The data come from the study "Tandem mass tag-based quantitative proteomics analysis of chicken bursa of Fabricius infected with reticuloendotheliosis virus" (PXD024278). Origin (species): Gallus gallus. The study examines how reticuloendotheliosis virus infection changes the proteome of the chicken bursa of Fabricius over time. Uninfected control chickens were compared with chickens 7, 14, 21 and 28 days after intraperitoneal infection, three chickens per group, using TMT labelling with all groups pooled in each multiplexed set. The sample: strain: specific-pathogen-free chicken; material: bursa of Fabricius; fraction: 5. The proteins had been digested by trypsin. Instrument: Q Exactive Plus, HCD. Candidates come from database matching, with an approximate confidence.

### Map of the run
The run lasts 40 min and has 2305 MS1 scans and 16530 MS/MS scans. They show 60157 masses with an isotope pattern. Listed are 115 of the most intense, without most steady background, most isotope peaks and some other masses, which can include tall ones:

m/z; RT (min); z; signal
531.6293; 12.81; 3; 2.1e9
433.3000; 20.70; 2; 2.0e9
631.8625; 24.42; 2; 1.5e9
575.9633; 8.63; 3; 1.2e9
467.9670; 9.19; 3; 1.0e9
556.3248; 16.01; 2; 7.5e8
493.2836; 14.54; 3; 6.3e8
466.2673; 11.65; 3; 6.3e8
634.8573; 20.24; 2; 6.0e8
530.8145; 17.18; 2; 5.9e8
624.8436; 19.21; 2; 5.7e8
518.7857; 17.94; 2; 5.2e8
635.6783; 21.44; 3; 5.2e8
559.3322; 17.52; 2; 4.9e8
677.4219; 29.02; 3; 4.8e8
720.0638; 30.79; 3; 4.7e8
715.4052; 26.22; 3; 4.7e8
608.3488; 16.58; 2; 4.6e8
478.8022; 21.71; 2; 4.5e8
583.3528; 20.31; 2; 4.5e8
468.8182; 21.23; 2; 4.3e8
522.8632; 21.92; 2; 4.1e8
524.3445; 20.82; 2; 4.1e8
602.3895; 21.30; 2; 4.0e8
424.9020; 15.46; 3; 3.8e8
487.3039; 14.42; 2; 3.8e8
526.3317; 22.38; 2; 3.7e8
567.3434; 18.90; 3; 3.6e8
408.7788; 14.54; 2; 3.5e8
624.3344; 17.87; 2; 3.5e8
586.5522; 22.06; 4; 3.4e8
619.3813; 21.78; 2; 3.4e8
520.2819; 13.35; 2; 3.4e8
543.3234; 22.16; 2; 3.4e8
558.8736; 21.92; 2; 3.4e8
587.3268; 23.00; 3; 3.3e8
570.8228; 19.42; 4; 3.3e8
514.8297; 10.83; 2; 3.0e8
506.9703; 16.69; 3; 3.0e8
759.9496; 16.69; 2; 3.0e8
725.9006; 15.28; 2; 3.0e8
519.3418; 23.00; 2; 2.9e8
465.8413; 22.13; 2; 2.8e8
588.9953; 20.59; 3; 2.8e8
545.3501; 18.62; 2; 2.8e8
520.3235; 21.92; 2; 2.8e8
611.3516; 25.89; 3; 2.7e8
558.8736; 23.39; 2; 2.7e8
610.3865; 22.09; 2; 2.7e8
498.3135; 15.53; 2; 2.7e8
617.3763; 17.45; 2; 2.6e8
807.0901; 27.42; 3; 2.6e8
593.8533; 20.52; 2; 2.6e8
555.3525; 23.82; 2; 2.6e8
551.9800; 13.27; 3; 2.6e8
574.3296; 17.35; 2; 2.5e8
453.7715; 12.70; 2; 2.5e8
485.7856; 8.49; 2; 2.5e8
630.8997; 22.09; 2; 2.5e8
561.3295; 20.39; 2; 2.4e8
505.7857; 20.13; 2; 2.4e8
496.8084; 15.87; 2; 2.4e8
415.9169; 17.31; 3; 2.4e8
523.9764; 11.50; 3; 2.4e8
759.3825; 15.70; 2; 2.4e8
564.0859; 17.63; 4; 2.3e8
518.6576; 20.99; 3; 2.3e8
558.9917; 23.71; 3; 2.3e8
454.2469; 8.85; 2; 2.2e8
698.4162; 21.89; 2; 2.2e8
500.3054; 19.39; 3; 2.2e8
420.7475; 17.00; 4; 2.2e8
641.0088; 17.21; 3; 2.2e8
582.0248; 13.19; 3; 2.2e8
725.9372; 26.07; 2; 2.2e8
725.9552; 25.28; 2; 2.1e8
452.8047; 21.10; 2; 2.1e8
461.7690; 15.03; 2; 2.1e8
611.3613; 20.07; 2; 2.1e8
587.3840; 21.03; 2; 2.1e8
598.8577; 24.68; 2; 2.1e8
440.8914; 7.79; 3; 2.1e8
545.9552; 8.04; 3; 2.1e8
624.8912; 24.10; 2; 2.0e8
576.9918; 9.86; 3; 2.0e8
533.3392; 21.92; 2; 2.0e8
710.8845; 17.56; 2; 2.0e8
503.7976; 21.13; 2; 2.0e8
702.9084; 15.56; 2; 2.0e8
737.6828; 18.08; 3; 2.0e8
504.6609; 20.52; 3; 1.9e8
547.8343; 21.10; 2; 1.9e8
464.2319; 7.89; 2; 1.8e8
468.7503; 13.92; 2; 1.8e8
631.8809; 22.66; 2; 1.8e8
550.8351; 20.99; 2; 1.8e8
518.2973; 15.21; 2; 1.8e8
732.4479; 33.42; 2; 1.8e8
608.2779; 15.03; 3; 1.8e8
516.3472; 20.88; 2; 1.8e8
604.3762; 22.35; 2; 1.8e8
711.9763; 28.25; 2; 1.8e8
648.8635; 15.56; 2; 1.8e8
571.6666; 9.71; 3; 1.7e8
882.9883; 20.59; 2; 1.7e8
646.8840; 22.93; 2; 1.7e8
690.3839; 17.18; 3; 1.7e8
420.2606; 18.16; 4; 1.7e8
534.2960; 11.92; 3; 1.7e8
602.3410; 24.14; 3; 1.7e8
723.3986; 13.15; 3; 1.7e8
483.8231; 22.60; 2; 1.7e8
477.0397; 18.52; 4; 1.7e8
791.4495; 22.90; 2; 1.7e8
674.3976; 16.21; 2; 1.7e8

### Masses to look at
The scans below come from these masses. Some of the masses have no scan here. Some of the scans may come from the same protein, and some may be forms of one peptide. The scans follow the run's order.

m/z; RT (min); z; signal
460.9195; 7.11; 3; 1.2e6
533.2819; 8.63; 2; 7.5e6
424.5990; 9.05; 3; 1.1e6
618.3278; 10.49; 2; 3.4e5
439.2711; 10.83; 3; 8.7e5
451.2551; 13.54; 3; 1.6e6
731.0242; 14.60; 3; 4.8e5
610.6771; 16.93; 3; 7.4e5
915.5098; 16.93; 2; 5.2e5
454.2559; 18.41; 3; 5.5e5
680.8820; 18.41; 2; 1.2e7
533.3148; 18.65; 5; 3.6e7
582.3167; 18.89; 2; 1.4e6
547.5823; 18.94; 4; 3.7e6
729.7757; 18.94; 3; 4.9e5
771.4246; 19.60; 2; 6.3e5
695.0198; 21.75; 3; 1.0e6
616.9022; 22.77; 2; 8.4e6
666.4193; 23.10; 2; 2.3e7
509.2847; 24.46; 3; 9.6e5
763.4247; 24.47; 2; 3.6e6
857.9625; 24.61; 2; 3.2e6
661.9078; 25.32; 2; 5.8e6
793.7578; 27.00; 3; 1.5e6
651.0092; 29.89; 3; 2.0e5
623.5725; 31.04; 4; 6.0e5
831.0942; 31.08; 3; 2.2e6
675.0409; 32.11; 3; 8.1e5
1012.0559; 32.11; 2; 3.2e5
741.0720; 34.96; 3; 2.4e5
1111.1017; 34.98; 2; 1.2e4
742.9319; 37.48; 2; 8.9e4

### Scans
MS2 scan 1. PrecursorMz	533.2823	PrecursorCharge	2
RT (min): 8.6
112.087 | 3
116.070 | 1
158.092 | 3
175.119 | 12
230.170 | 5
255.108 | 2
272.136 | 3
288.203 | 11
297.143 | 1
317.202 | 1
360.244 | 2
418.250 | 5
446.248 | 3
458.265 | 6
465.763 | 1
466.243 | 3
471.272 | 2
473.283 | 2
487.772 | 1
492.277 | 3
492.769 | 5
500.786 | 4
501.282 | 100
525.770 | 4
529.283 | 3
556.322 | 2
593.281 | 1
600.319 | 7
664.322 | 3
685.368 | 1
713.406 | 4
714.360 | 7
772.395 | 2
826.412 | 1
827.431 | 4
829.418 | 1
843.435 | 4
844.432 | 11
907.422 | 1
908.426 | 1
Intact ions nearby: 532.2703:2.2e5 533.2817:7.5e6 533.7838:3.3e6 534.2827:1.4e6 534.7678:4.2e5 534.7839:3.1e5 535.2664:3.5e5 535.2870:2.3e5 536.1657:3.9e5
Candidate: (+229.16)-SEM(+15.99)ALNR (highly likely, 90%)
From: Myelin expression factor 2 (MYEF2, A0A8V0Z5S9)
Ion assignments:
  112.087 R-NH3 immonium
  158.092 y1-NH3
  175.119 y1
  230.170 whole tag
  272.136 y2-NH3
  317.202 b1
  418.250 a2
  446.248 b2
  473.283 y4
  501.282 prec-CH4SO 2+
  529.283 b3-CH4SO
  556.322 y5-CH4SO
  593.281 b3
  600.319 b4-CH4SO
  664.322 b4
  685.368 y6-CH4SO
  713.406 b5-CH4SO

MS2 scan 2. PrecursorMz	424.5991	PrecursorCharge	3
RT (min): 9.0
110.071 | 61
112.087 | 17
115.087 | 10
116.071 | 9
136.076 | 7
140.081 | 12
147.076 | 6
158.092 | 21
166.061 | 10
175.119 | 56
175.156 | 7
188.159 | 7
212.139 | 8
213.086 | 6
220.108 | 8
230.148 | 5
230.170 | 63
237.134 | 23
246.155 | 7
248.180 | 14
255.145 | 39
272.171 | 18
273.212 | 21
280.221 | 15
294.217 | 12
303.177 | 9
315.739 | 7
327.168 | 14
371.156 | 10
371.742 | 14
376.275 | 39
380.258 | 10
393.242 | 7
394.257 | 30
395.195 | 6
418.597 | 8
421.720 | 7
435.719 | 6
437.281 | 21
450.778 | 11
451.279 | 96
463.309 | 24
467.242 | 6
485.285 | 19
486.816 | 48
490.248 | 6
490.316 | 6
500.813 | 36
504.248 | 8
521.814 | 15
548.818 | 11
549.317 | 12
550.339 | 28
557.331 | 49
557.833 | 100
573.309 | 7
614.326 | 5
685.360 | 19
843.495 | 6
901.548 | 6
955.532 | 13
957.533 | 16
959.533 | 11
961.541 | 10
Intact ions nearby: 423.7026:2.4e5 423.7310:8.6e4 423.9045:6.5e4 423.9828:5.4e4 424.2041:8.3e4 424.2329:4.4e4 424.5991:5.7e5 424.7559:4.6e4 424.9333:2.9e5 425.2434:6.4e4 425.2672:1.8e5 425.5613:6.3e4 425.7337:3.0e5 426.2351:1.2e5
Candidate: (+229.16)-K(+229.16)AENVPR (almost certain, 99%)
From: Rho guanine nucleotide exchange factor 11 (ARHGEF11, A0A8V1ADE3)
Ion assignments:
  112.087 R-NH3 immonium
  158.092 y1-NH3
  175.119 y1
  230.170 whole tag
  255.145 y2-NH3
  272.171 y2
  294.217 b1 2+
  394.257 b3 2+
  418.597 prec-H2O 3+
  451.279 b4 2+
  485.285 y4
  500.813 b5 2+
  614.326 y5
  685.360 y6
  901.548 b4

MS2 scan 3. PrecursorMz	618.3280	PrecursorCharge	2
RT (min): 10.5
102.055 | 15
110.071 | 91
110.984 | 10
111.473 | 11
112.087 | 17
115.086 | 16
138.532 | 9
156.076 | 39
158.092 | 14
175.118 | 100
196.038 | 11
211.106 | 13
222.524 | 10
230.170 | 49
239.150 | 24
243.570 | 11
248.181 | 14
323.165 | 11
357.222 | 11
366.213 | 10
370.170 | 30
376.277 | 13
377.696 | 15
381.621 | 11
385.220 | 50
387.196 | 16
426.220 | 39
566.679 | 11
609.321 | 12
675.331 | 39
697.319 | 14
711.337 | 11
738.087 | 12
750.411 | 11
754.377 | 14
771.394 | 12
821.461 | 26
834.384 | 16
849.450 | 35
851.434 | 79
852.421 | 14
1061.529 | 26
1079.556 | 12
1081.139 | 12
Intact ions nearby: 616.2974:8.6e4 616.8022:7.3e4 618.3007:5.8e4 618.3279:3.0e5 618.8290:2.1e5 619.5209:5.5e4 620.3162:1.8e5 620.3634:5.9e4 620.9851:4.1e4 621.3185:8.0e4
Candidate: (+42.01)-SVRPPQAAPDR (about even, 55%)
From: Rho guanine nucleotide exchange factor 11 (ARHGEF11, A0A8V1ADE3), if the peptide is right
Ion assignments:
  102.055 a1
  112.087 R-NH3 immonium
  158.092 y1-NH3
  175.118 y1
  211.106 b2-H2O
  357.222 a3
  370.170 y3-NH3
  377.696 y7 2+
  385.220 b3
  387.196 y3
  426.220 y8 2+
  609.321 prec-H2O 2+
  754.377 y7
  821.461 a8
  849.450 b8
  851.434 y8
  1061.529 b10

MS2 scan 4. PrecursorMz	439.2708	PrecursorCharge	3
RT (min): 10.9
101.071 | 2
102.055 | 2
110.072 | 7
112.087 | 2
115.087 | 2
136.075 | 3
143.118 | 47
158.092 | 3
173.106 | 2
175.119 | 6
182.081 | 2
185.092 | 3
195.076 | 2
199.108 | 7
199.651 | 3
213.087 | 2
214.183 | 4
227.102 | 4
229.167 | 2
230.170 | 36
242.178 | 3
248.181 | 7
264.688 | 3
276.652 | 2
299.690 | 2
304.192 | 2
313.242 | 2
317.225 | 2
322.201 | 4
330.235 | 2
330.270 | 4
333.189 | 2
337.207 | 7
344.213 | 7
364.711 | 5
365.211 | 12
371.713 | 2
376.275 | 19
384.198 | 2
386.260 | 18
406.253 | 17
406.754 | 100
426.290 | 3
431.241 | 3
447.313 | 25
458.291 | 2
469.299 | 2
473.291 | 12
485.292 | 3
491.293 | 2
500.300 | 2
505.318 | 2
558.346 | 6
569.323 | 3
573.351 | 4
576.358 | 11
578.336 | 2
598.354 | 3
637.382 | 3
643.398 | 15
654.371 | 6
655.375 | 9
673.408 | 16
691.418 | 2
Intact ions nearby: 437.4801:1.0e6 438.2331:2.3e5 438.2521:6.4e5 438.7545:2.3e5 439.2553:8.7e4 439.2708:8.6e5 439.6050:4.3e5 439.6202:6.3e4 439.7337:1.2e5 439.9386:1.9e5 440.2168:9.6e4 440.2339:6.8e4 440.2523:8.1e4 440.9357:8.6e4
Candidate: (+229.16)-VNSLPAEK(+229.16) (about even, 60%)
From: Polycystin 1 like 2/pseudo (PKD1L2, A0A8V0Y2B8), if the peptide is right
Ion assignments:
  102.055 E immonium
  230.170 whole tag
  337.207 y4 2+
  376.275 y1
  505.318 y2
  558.346 y3-H2O
  576.358 y3
  643.398 b4
  673.408 y4

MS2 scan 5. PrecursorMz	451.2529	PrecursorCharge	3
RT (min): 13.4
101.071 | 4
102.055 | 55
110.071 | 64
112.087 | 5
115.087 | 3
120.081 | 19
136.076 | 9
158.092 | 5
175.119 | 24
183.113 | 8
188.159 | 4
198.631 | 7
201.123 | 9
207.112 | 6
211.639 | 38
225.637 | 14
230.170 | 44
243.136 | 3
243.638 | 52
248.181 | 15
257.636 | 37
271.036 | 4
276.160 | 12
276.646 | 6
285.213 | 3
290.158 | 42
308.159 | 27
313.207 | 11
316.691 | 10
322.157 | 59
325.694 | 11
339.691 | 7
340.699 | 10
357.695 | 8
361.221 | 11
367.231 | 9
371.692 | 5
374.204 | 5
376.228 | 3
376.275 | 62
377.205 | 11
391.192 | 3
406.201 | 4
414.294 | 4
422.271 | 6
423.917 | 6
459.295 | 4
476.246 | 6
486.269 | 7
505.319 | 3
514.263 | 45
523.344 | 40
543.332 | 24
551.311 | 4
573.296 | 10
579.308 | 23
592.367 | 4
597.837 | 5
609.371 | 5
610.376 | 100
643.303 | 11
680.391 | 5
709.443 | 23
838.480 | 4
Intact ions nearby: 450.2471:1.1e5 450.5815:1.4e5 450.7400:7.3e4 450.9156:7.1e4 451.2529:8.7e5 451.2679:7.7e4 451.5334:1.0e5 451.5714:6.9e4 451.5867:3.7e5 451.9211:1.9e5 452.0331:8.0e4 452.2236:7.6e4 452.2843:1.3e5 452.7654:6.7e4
Candidate: (+229.16)-M(+15.99)HEVSFK(+229.16) (almost certain, 99%)
From: Kinesin-like protein (KIF5C, A0A8V0Y2L6)
Ion assignments:
  102.055 E immonium
  110.071 H immonium
  120.081 F immonium
  230.170 whole tag
  257.636 b2 2+
  322.157 b3 2+
  371.692 b4 2+
  376.275 y1
  377.205 b1
  406.201 b5-H2O 2+
  486.269 a2
  514.263 b2
  523.344 y2
  579.308 b3-CH4SO
  592.367 y3-H2O
  610.376 y3
  643.303 b3
  709.443 y4
  838.480 y5

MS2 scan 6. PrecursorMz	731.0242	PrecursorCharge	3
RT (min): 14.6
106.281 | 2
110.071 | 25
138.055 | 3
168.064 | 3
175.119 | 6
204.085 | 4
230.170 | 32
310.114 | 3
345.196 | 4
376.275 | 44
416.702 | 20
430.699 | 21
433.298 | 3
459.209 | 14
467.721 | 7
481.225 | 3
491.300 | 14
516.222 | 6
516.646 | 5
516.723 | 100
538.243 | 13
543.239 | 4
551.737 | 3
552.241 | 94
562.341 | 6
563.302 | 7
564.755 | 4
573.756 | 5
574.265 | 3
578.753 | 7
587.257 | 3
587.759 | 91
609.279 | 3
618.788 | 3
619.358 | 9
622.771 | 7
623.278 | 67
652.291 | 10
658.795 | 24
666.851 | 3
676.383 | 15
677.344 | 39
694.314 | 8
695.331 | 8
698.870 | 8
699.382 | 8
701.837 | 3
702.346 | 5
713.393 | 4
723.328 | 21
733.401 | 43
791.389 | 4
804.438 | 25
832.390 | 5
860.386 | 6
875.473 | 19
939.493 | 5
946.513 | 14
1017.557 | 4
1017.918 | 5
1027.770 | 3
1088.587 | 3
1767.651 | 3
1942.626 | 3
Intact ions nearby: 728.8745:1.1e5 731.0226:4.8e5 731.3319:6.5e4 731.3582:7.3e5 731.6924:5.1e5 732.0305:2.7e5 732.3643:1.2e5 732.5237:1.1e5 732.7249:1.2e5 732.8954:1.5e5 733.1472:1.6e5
Candidate: (+229.16)-DFC(+57.02)AHGDAAAAAAGGGADK(+229.16) (almost certain, 99%)
From: Integrator complex subunit 5 (INTS5, A0A8V0X0V3)
Ion assignments:
  110.071 H immonium
  230.170 whole tag
  310.114 internal HGD
  345.196 b1
  376.275 y1
  430.699 b5 2+
  459.209 b6 2+
  491.300 y2
  516.723 b7 2+
  543.239 b8-H2O 2+
  552.241 b8 2+
  562.341 y3
  578.753 b9-H2O 2+
  587.759 b9 2+
  619.358 y4
  623.278 b10 2+
  652.291 b3
  658.795 b11 2+
  676.383 y5
  694.314 b12 2+
  723.328 b4
  733.401 y6
  804.438 y7
  832.390 a5
  860.386 b5
  875.473 y8
  946.513 y9
  1017.557 y10
  1088.587 y11

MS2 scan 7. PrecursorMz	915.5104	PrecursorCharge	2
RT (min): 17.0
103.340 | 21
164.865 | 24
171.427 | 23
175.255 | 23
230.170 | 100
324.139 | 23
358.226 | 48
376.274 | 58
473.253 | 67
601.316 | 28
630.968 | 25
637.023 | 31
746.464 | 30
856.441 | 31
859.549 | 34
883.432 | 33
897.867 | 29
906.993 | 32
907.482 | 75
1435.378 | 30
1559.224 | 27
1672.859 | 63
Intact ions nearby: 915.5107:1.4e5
Candidate: (+229.16)-QDQQNQIQELK(+229.16) (highly likely, 95%)
From: RAD50 double strand break repair protein (RAD50, A0A8V0YV55)
Ion assignments:
  230.170 whole tag
  358.226 b1
  376.274 y1
  473.253 b2
  601.316 b3
  746.464 y4
  859.549 y5
  906.993 prec-NH3 2+

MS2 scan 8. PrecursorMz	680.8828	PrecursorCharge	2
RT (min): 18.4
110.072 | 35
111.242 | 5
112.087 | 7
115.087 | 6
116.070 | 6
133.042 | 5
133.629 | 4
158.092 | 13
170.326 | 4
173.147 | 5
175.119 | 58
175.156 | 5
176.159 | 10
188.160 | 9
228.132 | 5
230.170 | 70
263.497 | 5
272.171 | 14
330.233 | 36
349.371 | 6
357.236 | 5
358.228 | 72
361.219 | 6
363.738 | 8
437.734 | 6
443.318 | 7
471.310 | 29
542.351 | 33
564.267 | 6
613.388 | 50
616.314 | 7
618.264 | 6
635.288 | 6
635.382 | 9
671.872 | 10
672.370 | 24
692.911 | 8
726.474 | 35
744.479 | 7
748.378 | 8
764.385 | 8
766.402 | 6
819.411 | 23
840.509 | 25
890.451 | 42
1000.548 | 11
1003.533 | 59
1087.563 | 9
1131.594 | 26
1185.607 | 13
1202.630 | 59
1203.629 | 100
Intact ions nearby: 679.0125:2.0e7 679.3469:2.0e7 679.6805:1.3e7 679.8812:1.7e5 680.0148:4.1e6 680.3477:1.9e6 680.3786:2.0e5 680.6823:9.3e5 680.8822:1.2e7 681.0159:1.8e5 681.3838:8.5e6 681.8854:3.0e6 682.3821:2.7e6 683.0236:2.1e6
Candidate: (+229.16)-QLAALNC(+57.02)SVR (almost certain, 99%)
From: Nuclear pore complex protein Nup50 (NUP50, A0A8V0YFU8)
Ion assignments:
  112.087 R-NH3 immonium
  133.042 C(cam) immonium
  158.092 y1-NH3
  175.119 y1
  228.132 internal LN
  230.170 whole tag
  330.233 a1
  358.228 b1
  361.219 y3
  443.318 a2
  471.310 b2
  542.351 b3
  613.388 b4
  618.264 y5-NH3
  635.288 y5
  671.872 prec-H2O 2+
  672.370 prec-NH3 2+
  726.474 b5
  748.378 y6
  819.411 y7
  840.509 b6
  890.451 y8
  1000.548 b7
  1003.533 y9
  1087.563 b8

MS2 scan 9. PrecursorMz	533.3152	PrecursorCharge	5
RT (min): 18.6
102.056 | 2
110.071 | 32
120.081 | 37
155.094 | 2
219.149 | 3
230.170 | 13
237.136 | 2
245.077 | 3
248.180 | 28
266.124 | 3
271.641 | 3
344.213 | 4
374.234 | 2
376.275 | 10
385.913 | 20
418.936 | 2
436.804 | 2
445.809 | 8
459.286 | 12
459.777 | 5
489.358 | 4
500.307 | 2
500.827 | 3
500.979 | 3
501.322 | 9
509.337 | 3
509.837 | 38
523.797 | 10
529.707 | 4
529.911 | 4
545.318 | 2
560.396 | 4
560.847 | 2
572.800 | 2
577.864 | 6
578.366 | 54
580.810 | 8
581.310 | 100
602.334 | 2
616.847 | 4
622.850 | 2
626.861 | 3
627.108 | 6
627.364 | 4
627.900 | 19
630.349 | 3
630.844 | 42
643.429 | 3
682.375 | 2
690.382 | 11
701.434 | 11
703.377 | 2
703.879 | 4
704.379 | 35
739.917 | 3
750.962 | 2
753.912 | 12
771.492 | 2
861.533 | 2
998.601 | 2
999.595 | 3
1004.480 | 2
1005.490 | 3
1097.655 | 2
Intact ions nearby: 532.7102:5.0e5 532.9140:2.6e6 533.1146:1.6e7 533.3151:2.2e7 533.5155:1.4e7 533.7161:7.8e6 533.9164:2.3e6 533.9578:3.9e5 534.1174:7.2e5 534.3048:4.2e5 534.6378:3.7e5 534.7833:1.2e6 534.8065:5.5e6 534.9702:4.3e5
Candidate: unidentified

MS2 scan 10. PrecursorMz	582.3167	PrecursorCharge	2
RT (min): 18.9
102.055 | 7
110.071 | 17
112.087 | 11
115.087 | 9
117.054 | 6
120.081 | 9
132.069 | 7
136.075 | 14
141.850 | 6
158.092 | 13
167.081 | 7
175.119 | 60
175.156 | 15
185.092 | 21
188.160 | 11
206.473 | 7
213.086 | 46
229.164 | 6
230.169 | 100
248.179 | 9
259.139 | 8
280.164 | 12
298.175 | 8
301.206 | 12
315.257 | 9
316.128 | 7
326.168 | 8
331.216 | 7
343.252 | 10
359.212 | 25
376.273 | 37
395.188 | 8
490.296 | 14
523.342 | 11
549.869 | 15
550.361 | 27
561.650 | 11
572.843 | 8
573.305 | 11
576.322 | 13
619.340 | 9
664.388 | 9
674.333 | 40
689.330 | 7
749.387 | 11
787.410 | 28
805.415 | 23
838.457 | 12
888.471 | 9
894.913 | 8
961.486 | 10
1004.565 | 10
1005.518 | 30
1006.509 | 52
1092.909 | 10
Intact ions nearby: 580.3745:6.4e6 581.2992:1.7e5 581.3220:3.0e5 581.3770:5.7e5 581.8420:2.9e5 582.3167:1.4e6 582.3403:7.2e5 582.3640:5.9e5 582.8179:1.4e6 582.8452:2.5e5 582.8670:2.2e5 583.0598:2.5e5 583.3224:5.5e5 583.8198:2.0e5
Candidate: (+229.16)-EWEITTR (almost certain, 99%)
From: Oxidation resistance protein 1 (OXR1, A0A8V0YI40)
Ion assignments:
  102.055 E immonium
  112.087 R-NH3 immonium
  158.092 y1-NH3
  175.119 y1
  230.169 whole tag
  259.139 y2-NH3
  331.216 a1
  359.212 b1
  490.296 y4
  573.305 prec-H2O 2+
  619.340 y5
  674.333 b3
  787.410 b4
  805.415 y6
  888.471 b5

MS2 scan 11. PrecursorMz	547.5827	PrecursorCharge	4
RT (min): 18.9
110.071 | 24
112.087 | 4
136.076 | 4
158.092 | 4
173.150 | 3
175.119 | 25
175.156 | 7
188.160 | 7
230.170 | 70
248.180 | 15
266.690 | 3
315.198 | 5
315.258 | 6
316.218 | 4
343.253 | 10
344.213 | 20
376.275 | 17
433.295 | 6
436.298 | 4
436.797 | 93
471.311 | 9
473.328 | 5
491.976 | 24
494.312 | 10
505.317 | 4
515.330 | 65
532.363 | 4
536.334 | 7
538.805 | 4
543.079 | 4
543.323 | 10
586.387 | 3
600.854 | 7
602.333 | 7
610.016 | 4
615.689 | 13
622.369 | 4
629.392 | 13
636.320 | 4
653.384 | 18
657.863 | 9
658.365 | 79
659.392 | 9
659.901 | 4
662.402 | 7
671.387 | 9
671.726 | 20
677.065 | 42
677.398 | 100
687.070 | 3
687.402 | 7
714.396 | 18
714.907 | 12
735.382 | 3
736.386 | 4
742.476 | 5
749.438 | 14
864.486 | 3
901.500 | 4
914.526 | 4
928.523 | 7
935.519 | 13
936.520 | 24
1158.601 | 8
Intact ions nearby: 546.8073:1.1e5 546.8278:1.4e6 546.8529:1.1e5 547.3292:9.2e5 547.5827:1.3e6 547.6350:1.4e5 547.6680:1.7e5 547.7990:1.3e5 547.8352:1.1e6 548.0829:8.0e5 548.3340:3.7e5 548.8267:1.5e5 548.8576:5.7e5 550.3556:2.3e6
Candidate: (+229.16)-LQQDK(+229.16)EDLINK(+229.16)R (almost certain, 99%)
From: RAD50 double strand break repair protein (RAD50, A0A8V0YV55)
Ion assignments:
  112.087 R-NH3 immonium
  158.092 y1-NH3
  175.119 y1
  230.170 whole tag
  266.690 y2 2+
  315.198 y3-NH3 2+
  315.258 a1
  343.253 b1
  436.797 y5 2+
  471.311 b2
  491.976 y8 3+
  494.312 y6 2+
  536.334 b5 2+
  543.079 prec-H2O 4+
  543.323 prec-NH3 4+
  600.854 b6 2+
  602.333 internal DK(+229.16)E
  615.689 y11 3+
  629.392 y3-NH3
  658.365 b7 2+
  714.396 b4
  714.907 b8 2+
  742.476 y4-NH3
  914.526 y11-NH3 2+

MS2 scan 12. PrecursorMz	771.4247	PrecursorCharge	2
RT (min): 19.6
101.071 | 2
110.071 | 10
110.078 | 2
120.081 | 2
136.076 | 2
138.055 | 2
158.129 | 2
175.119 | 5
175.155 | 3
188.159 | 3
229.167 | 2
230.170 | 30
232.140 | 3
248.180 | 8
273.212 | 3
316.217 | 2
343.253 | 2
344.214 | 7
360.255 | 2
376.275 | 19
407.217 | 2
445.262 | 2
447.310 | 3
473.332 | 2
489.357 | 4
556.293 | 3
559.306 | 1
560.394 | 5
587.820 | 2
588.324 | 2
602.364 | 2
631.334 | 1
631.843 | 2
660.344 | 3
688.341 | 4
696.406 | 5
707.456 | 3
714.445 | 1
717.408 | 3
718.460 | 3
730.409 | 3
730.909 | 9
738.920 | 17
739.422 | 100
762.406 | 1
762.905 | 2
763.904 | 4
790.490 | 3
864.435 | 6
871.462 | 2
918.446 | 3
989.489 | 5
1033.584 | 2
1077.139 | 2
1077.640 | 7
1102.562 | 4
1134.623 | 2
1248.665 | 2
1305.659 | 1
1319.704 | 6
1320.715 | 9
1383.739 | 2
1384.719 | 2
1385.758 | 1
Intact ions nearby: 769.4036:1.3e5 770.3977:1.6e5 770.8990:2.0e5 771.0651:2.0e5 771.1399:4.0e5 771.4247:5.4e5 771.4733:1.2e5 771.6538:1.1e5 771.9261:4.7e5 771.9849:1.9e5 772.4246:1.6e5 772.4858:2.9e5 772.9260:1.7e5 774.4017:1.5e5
Candidate: (+229.16)-NTNEM(+15.99)FAIK(+229.16) (highly likely, 90%)
From: Serine/threonine-protein kinase N2 (PKN2, E1BYS6)
Ion assignments:
  120.081 F immonium
  230.170 whole tag
  316.217 a1
  344.214 b1
  376.275 y1
  445.262 b2
  489.357 y2
  559.306 b3
  560.394 y3
  660.344 a4
  688.341 b4
  707.456 y4
  739.422 prec-CH4SO 2+
  762.406 prec-H2O 2+
  762.905 prec-NH3 2+
  918.446 b6-CH4SO
  989.489 b7-CH4SO
  1033.584 y7-CH4SO
  1102.562 b8-CH4SO

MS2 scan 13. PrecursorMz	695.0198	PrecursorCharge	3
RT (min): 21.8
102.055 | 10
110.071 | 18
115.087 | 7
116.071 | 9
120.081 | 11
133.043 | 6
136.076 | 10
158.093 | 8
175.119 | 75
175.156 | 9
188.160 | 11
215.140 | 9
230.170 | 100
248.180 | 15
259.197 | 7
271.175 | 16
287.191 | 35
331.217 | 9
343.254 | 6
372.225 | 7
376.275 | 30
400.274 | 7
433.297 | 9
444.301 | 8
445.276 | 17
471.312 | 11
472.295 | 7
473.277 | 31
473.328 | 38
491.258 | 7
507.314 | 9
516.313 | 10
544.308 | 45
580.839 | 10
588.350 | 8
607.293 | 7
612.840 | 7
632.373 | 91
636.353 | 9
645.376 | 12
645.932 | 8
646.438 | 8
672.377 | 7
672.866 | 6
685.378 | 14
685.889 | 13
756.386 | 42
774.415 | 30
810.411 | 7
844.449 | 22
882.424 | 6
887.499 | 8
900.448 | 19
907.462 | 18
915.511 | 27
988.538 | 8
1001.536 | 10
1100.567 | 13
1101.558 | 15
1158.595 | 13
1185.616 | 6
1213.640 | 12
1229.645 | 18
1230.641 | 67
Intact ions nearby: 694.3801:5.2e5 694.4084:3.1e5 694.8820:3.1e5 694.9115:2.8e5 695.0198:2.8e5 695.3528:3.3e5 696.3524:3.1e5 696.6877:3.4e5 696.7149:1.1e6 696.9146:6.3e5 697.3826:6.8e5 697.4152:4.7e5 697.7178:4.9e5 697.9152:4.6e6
Candidate: (+229.16)-ASSLGEIC(+57.02)EPSSEMK(+229.16) (highly likely, 90%)
From: Serine/threonine-protein kinase N2 (PKN2, E1BYS6)
Ion assignments:
  102.055 E immonium
  133.043 C(cam) immonium
  230.170 whole tag
  376.275 y1
  507.314 y2
  588.350 b4
  636.353 y3
  645.376 b5
  774.415 b6
  810.411 y5
  887.499 b7
  907.462 y6
Likely interfering peptide: (+229.16)-GLALSNSEVIR (2+, m/z 694.41): y1 175.119, b2 400.274, b3 471.312, y4 516.313, y9 988.538, b8 1001.536

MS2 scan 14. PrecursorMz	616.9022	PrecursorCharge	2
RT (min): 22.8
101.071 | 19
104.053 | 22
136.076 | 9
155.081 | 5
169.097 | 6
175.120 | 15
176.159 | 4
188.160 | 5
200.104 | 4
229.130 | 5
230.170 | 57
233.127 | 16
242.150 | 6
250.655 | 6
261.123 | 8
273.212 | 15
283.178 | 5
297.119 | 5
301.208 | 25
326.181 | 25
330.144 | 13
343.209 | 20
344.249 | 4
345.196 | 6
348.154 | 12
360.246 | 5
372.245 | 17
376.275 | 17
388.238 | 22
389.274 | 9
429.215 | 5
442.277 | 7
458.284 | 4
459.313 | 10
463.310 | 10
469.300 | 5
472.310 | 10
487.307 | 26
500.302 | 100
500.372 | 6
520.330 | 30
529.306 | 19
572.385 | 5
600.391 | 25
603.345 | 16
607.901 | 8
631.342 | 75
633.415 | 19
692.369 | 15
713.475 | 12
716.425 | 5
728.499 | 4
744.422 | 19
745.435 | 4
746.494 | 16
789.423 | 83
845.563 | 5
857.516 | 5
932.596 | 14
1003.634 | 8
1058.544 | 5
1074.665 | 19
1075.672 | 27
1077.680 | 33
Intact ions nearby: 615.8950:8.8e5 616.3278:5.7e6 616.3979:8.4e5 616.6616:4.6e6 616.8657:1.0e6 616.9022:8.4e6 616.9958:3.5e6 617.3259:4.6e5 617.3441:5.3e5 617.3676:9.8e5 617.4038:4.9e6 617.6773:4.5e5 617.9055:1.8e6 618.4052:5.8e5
Candidate: (+229.16)-ASVLLGSK(+229.16) (almost certain, 99%)
From: Nuclear pore complex protein Nup93 (RCJMB04_28g18, Q5F386)
Ion assignments:
  230.170 whole tag
  273.212 a1
  301.208 b1
  360.246 a2
  376.275 y1
  388.238 b2
  458.284 y7-NH3 2+
  459.313 a3
  463.310 y2
  469.300 b3-H2O
  487.307 b3
  520.330 y3
  600.391 b4
  607.901 prec-H2O 2+
  633.415 y4
  713.475 b5
  746.494 y5
  845.563 y6
  857.516 b7
  932.596 y7

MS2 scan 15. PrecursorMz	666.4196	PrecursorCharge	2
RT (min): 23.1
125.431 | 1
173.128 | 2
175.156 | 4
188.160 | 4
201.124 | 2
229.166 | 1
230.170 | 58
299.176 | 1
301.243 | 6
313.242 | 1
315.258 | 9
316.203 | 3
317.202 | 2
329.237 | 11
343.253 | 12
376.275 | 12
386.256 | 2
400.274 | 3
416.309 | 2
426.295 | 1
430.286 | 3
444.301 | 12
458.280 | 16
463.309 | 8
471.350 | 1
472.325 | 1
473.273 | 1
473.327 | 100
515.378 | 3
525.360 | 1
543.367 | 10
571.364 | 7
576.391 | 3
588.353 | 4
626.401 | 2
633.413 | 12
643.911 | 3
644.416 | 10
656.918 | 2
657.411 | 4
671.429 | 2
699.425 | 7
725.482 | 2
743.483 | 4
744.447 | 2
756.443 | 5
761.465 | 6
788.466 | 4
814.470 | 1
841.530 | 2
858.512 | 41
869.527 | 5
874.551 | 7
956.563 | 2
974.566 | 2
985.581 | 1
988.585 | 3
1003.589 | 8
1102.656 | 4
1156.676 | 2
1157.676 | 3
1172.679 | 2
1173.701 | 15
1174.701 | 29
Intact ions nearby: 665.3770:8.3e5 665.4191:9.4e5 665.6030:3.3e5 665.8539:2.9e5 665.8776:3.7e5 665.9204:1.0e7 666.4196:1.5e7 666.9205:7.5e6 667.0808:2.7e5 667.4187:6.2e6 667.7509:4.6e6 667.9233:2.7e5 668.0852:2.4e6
Candidate: (+229.16)-VELQGLSK(+229.16) (almost certain, 99%)
From: Sushi domain-containing protein (A0A8V1ACY5)
Ion assignments:
  230.170 whole tag
  301.243 a1
  329.237 b1
  376.275 y1
  430.286 a2
  458.280 b2
  463.309 y2
  543.367 a3
  571.364 b3
  576.391 y3
  633.413 y4
  657.411 prec-H2O 2+
  671.429 a4
  699.425 b4
  744.447 y5-NH3
  756.443 b5
  761.465 y5
  841.530 a6
  869.527 b6
  874.551 y6
  956.563 b7
  985.581 y7-H2O
  1003.589 y7

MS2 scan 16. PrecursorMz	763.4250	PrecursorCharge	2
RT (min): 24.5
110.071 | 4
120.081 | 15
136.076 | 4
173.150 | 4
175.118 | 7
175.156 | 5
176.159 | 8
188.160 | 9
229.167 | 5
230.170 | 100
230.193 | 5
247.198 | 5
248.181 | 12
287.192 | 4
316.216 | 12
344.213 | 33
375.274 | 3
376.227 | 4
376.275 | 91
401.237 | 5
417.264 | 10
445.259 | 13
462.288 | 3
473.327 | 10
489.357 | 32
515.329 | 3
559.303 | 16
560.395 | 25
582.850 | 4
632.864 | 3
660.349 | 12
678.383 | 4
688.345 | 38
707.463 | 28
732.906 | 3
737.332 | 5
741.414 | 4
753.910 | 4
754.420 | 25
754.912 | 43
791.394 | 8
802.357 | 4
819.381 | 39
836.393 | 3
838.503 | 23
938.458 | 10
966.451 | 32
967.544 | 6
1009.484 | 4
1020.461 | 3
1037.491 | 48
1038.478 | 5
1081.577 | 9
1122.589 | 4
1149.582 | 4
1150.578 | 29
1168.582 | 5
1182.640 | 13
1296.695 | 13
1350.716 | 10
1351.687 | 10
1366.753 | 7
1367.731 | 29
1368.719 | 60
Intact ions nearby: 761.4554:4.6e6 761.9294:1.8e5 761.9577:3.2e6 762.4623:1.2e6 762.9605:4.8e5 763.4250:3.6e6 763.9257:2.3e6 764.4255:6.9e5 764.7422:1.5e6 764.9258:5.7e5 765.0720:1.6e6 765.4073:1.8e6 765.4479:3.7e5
Relative to scan 12, this peptide measures about 16.00 Da lighter. Recurring here: that scan's b1, b2, b3, b4, y1, y2, y3 and y4.
Candidate: (+229.16)-NTNEMFAIK(+229.16) (almost certain, 99%)
From: Serine/threonine-protein kinase N2 (PKN2, E1BYS6)
Ion assignments:
  120.081 F immonium
  230.170 whole tag
  316.216 a1
  344.213 b1
  376.275 y1
  417.264 a2
  445.259 b2
  489.357 y2
  559.303 b3
  560.395 y3
  660.349 a4
  688.345 b4
  707.463 y4
  754.420 prec-H2O 2+
  754.912 prec-NH3 2+
  791.394 a5
  802.357 b5-NH3
  819.381 b5
  838.503 y5
  938.458 a6
  966.451 b6
  967.544 y6
  1020.461 b7-NH3
  1037.491 b7
  1081.577 y7
  1150.578 b8
  1182.640 y8

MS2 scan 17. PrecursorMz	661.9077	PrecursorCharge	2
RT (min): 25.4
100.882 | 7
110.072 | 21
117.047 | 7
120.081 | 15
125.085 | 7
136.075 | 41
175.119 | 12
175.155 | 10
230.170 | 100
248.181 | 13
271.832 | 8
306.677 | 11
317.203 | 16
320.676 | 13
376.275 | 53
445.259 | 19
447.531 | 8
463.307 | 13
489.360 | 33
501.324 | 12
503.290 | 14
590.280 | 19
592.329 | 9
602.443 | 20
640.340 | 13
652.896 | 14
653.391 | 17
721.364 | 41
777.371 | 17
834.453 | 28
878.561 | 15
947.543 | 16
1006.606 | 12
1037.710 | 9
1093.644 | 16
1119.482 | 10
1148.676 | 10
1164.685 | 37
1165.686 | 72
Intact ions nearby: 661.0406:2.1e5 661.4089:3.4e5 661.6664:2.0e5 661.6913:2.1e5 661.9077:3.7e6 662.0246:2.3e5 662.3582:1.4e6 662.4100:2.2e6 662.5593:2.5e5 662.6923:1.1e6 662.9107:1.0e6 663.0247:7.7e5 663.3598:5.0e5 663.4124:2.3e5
Candidate: (+229.16)-SQFEILK(+229.16) (about even, 50%) or (+229.16)-SQFELLK(+229.16) (about even, 50%)
The sequence fits with Ile and with Leu.
From: Ribosomal protein S6 kinase 2 alpha (RPS6KA, P18652)
Ion assignments for the first candidate:
  120.081 F immonium
  230.170 whole tag
  317.203 b1
  376.275 y1
  445.259 b2
  489.360 y2
  503.290 internal FEIL
  592.329 b3
  602.443 y3
  652.896 prec-H2O 2+
  653.391 prec-NH3 2+
  721.364 b4
  834.453 b5
  878.561 y5
  947.543 b6
  1006.606 y6

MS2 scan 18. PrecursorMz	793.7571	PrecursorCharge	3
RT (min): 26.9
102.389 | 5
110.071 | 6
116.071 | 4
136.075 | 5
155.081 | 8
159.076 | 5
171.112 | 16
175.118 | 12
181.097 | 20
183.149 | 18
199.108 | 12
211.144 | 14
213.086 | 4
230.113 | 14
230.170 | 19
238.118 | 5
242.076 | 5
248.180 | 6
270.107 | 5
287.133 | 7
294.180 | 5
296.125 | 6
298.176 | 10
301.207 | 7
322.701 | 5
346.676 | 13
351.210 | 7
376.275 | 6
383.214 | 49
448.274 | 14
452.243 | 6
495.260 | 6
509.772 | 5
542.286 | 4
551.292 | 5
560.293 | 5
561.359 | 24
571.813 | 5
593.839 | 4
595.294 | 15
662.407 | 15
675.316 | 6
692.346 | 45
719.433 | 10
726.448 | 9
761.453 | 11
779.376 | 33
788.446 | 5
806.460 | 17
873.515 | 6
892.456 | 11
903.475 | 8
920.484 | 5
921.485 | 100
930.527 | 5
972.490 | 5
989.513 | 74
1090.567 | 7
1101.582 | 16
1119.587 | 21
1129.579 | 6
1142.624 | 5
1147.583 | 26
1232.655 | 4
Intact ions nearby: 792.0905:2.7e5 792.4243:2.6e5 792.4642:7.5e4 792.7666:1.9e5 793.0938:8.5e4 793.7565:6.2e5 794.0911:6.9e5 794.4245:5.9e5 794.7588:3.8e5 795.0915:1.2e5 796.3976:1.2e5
Candidate: (+229.16)-AFLTGSDPTLGTPLSPPDHAR (almost certain, 99%)
From: Integrator complex subunit 5 (INTS5, A0A8V0X0V3)
Ion assignments:
  110.071 H immonium
  159.076 internal TG
  171.112 internal LG
  175.118 y1
  181.097 internal PT-H2O
  183.149 internal PL-CO
  199.108 internal PT
  211.144 internal PL
  213.086 internal DP
  230.170 whole tag
  298.176 internal PLS
  301.207 b1
  346.676 y6 2+
  383.214 y3
  448.274 b2
  495.260 y9 2+
  561.359 b3
  595.294 y5
  662.407 b4
  675.316 y6-NH3
  692.346 y6
  719.433 b5
  779.376 y7
  788.446 b6-H2O
  806.460 b6
  892.456 y8
  903.475 b7-H2O
  921.485 b7
  972.490 y9-NH3
  989.513 y9
  1090.567 y10
  1101.582 b9-H2O
  1119.587 b9
  1129.579 y11-H2O
  1147.583 y11

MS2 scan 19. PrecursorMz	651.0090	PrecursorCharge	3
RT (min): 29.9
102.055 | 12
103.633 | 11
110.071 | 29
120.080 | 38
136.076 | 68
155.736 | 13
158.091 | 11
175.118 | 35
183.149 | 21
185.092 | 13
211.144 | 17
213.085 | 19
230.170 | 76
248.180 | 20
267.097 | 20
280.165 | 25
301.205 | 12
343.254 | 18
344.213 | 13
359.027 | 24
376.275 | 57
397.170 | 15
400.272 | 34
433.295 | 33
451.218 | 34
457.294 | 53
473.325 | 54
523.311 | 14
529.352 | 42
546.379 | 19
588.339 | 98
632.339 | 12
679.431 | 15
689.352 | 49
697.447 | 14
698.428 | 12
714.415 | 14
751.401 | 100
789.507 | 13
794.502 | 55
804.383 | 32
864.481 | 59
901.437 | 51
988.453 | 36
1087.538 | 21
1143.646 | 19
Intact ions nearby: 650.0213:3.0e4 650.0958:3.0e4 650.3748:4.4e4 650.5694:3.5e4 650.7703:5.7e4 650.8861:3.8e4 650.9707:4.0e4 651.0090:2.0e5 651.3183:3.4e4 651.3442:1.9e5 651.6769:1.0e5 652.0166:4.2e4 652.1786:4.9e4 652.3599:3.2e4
Candidate: (+229.16)-NLMYLVSPDTENLGR (almost certain, 99%)
From: Autophagy related 14 (ATG14, A0A8V0Z7V6)
Ion assignments:
  102.055 E immonium
  136.076 Y immonium
  158.091 y1-NH3
  175.118 y1
  185.092 internal SP
  213.085 internal PD
  230.170 whole tag
  344.213 b1
  451.218 y8 2+
  457.294 b2
  588.339 b3
  689.352 y6
  751.401 b4
  804.383 y7
  864.481 b5
  901.437 y8
  988.453 y9
  1087.538 y10

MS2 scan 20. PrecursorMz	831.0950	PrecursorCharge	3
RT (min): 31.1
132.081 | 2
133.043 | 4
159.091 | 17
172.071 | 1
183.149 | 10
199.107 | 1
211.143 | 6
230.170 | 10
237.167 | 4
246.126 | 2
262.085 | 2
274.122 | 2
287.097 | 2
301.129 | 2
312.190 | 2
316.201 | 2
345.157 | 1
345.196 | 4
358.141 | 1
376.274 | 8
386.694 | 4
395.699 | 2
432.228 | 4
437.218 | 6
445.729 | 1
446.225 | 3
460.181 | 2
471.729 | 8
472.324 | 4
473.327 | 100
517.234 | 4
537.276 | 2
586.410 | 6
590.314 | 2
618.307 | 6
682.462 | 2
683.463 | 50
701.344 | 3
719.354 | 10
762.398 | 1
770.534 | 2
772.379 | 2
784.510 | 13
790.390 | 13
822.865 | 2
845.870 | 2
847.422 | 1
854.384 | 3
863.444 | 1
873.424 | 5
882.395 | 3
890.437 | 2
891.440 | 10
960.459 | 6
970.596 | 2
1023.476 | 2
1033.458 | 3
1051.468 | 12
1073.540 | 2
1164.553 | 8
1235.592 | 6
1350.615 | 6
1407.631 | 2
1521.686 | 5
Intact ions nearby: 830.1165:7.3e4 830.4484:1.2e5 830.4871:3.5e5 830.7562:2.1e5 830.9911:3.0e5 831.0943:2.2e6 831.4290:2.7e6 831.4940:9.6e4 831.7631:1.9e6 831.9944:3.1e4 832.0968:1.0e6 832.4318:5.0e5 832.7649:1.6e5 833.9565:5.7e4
Candidate: (+229.16)-DSWTATC(+57.02)LADGNWTPLPK(+229.16) (almost certain, 99%)
From: Sushi domain-containing protein (A0A8V1ACY5)
Ion assignments:
  133.043 C(cam) immonium
  159.091 W immonium
  172.071 internal GN
  183.149 internal PL-CO
  199.107 internal TP
  211.143 internal PL
  230.170 whole tag
  237.167 y2 2+
  246.126 internal C(+57.02)L-CO
  262.085 internal TC(+57.02)
  274.122 internal C(+57.02)L
  287.097 internal DGN
  301.129 internal NW
  312.190 internal TPL
  345.157 internal C(+57.02)LA
  345.196 b1
  376.274 y1
  432.228 b2
  460.181 internal C(+57.02)LAD
  473.327 y2
  586.410 y3
  590.314 a3
  618.307 b3
  683.463 y4
  701.344 b4-H2O
  719.354 b4
  762.398 a5
  772.379 b5-H2O
  784.510 y5
  790.390 b5
  863.444 a6
  873.424 b6-H2O
  891.440 b6
  970.596 y6
  1023.476 a7
  1033.458 b7-H2O
  1051.468 b7
  1164.553 b8
  1235.592 b9
  1350.615 b10
  1407.631 b11
  1521.686 b12

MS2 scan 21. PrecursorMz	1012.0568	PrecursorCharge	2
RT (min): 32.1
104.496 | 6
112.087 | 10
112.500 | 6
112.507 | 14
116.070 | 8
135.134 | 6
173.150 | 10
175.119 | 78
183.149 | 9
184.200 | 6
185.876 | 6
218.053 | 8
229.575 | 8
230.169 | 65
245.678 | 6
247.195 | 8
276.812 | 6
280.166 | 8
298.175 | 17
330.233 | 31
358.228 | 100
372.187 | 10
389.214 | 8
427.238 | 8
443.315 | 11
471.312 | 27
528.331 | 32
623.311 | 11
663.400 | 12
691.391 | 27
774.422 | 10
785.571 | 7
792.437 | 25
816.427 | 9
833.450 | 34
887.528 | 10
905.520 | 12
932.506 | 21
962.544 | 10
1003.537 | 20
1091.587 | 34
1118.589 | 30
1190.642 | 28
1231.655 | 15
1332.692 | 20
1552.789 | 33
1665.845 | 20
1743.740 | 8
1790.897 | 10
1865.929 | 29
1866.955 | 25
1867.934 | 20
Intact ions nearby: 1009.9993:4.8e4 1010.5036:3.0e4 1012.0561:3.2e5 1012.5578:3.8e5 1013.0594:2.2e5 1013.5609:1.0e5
Candidate: (+229.16)-QLGYTIGEVPISFVDR (almost certain, 99%)
From: Dolichol-phosphate mannosyltransferase subunit 1 (DPM1, E1C4N5)
Ion assignments:
  112.087 R-NH3 immonium
  175.119 y1
  230.169 whole tag
  280.166 internal PIS-H2O
  298.175 internal PIS
  330.233 a1
  358.228 b1
  372.187 y3-NH3
  389.214 y3
  443.315 a2
  471.312 b2
  528.331 b3
  623.311 y5
  663.400 a4
  691.391 b4
  774.422 b5-H2O
  792.437 b5
  816.427 y7-NH3
  833.450 y7
  887.528 b6-H2O
  905.520 b6
  932.506 y8
  962.544 b7
  1003.537 prec-NH3 2+
  1091.587 b8
  1118.589 y10
  1190.642 b9
  1231.655 y11
  1332.692 y12
  1552.789 y14
  1665.845 y15

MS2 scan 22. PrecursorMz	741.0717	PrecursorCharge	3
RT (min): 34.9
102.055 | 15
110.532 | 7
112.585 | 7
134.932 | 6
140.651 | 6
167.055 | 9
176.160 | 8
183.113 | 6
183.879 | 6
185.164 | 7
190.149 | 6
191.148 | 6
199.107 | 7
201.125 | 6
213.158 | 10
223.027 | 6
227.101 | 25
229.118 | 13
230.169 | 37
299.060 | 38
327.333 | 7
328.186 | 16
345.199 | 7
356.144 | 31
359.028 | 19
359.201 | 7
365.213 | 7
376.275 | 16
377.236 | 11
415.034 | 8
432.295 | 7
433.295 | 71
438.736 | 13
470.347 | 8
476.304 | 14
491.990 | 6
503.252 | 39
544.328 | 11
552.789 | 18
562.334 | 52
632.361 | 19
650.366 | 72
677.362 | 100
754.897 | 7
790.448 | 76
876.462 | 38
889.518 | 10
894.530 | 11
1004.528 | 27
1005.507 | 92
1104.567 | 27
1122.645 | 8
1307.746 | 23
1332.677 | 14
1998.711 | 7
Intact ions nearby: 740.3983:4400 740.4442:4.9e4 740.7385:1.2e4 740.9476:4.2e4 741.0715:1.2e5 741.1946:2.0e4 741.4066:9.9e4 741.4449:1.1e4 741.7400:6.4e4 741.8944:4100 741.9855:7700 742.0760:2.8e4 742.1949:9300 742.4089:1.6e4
Candidate: (+229.16)-FVSSPEEVLDVIDEGK(+229.16) (almost certain, 99%)
From: Kinesin-like protein (KIF5C, A0A8V0Y2L6)
Ion assignments:
  102.055 E immonium
  185.164 internal VL-CO
  199.107 internal PE-CO
  213.158 internal VL
  227.101 internal PE
  229.118 internal EV
  230.169 whole tag
  328.186 internal VLD
  356.144 internal PEE
  376.275 y1
  377.236 b1
  433.295 y2
  476.304 b2
  544.328 y3-H2O
  562.334 y3
  632.361 b4-H2O
  650.366 b4
  677.362 y4
  790.448 y5
  876.462 b6
  889.518 y6
  1004.528 y7
  1005.507 b7
  1104.567 b8
  1332.677 b10

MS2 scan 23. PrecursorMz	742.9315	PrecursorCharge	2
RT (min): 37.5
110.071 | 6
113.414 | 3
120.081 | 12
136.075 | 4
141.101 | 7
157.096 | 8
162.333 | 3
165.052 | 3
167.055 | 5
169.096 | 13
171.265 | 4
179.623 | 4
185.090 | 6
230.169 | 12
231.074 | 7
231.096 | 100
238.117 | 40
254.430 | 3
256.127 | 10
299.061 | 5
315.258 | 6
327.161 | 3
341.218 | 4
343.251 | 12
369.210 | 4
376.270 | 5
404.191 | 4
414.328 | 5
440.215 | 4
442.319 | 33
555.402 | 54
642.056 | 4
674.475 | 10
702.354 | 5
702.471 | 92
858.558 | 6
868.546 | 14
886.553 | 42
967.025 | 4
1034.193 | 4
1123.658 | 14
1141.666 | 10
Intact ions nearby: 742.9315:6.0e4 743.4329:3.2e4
Candidate: (+229.16)-LVLFPSPASLPD (almost certain, 99%)
From: Interferon regulatory factor 3 (IRF3, Q90643)
Ion assignments:
  120.081 F immonium
  141.101 internal PA-CO
  157.096 internal PS-CO
  169.096 internal PA
  185.090 internal PS
  230.169 whole tag
  231.096 y2
  238.117 internal SPA-H2O
  256.127 internal SPA
  315.258 a1
  343.251 b1
  369.210 internal PASL
  414.328 a2
  442.319 b2
  555.402 b3
  674.475 a4
  702.471 b4
  858.558 a6
  868.546 b6-H2O
  886.553 b6
  1123.658 b9-H2O
  1141.666 b9

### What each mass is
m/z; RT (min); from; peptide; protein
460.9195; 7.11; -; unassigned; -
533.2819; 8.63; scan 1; (+229.16)-SEM(+15.99)ALNR; MYEF2
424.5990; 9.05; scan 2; (+229.16)-K(+229.16)AENVPR; ARHGEF11
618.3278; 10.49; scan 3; (+42.01)-SVRPPQAAPDR (uncertain); ARHGEF11, if the peptide is right
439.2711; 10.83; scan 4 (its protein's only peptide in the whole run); (+229.16)-VNSLPAEK(+229.16) (uncertain); PKD1L2, if the peptide is right (rests on one peptide)
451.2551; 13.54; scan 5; (+229.16)-M(+15.99)HEVSFK(+229.16); KIF5C
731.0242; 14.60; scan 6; (+229.16)-DFC(+57.02)AHGDAAAAAAGGGADK(+229.16); INTS5
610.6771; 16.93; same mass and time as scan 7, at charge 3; (+229.16)-QDQQNQIQELK(+229.16); RAD50
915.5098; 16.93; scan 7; (+229.16)-QDQQNQIQELK(+229.16); RAD50
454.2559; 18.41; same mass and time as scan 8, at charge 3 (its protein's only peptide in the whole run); (+229.16)-QLAALNC(+57.02)SVR; NUP50 (rests on one peptide)
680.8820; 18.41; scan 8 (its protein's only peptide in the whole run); (+229.16)-QLAALNC(+57.02)SVR; NUP50 (rests on one peptide)
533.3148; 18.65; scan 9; unassigned; -
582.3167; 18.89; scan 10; (+229.16)-EWEITTR; OXR1
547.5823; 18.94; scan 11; (+229.16)-LQQDK(+229.16)EDLINK(+229.16)R; RAD50
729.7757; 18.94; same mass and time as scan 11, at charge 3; (+229.16)-LQQDK(+229.16)EDLINK(+229.16)R; RAD50
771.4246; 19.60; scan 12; (+229.16)-NTNEM(+15.99)FAIK(+229.16); PKN2
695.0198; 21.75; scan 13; (+229.16)-ASSLGEIC(+57.02)EPSSEMK(+229.16); PKN2
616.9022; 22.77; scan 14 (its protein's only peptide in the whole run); (+229.16)-ASVLLGSK(+229.16); Nuclear pore complex protein Nup93 (Q5F386) (rests on one peptide)
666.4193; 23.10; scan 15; (+229.16)-VELQGLSK(+229.16); Sushi domain-containing protein (A0A8V1ACY5)
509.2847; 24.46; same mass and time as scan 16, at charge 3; (+229.16)-NTNEMFAIK(+229.16); PKN2
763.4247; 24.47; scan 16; (+229.16)-NTNEMFAIK(+229.16); PKN2
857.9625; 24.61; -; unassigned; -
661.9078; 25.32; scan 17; (+229.16)-SQFEILK(+229.16) (I or L uncertain); RPS6KA
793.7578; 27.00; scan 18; (+229.16)-AFLTGSDPTLGTPLSPPDHAR; INTS5
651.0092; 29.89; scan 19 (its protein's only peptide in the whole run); (+229.16)-NLMYLVSPDTENLGR; ATG14 (rests on one peptide)
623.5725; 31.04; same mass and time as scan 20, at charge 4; (+229.16)-DSWTATC(+57.02)LADGNWTPLPK(+229.16); Sushi domain-containing protein (A0A8V1ACY5)
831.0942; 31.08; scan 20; (+229.16)-DSWTATC(+57.02)LADGNWTPLPK(+229.16); Sushi domain-containing protein (A0A8V1ACY5)
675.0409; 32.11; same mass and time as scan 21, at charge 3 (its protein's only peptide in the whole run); (+229.16)-QLGYTIGEVPISFVDR; DPM1 (rests on one peptide)
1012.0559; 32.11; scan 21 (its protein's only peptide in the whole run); (+229.16)-QLGYTIGEVPISFVDR; DPM1 (rests on one peptide)
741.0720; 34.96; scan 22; (+229.16)-FVSSPEEVLDVIDEGK(+229.16); KIF5C
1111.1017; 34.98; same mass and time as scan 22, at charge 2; (+229.16)-FVSSPEEVLDVIDEGK(+229.16); KIF5C
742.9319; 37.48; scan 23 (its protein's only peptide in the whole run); (+229.16)-LVLFPSPASLPD; IRF3 (rests on one peptide)

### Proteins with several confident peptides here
- Scans 5 and 22: 2 peptides of Kinesin-like protein (KIF5C, A0A8V0Y2L6). These scans cover residues 173-188 and 677-683 of its 977 residues.
- Scans 6 and 18: 2 peptides of Integrator complex subunit 5 (INTS5, A0A8V0X0V3). These scans cover residues 29-49 and 232-250 of its 951 residues.
- Scans 7 and 11: 2 peptides of RAD50 double strand break repair protein (RAD50, A0A8V0YV55). These scans cover residues 855-865 and 923-934 of its 1313 residues.
- Scans 12, 13 and 16: 2 peptides of Serine/threonine-protein kinase N2 (PKN2, E1BYS6). These scans cover residues 636-650 and 736-744 of its 1042 residues.
- Scans 15 and 20: 2 peptides of Sushi domain-containing protein (A0A8V1ACY5). These scans cover residues 401-418 and 466-473 of its 481 residues.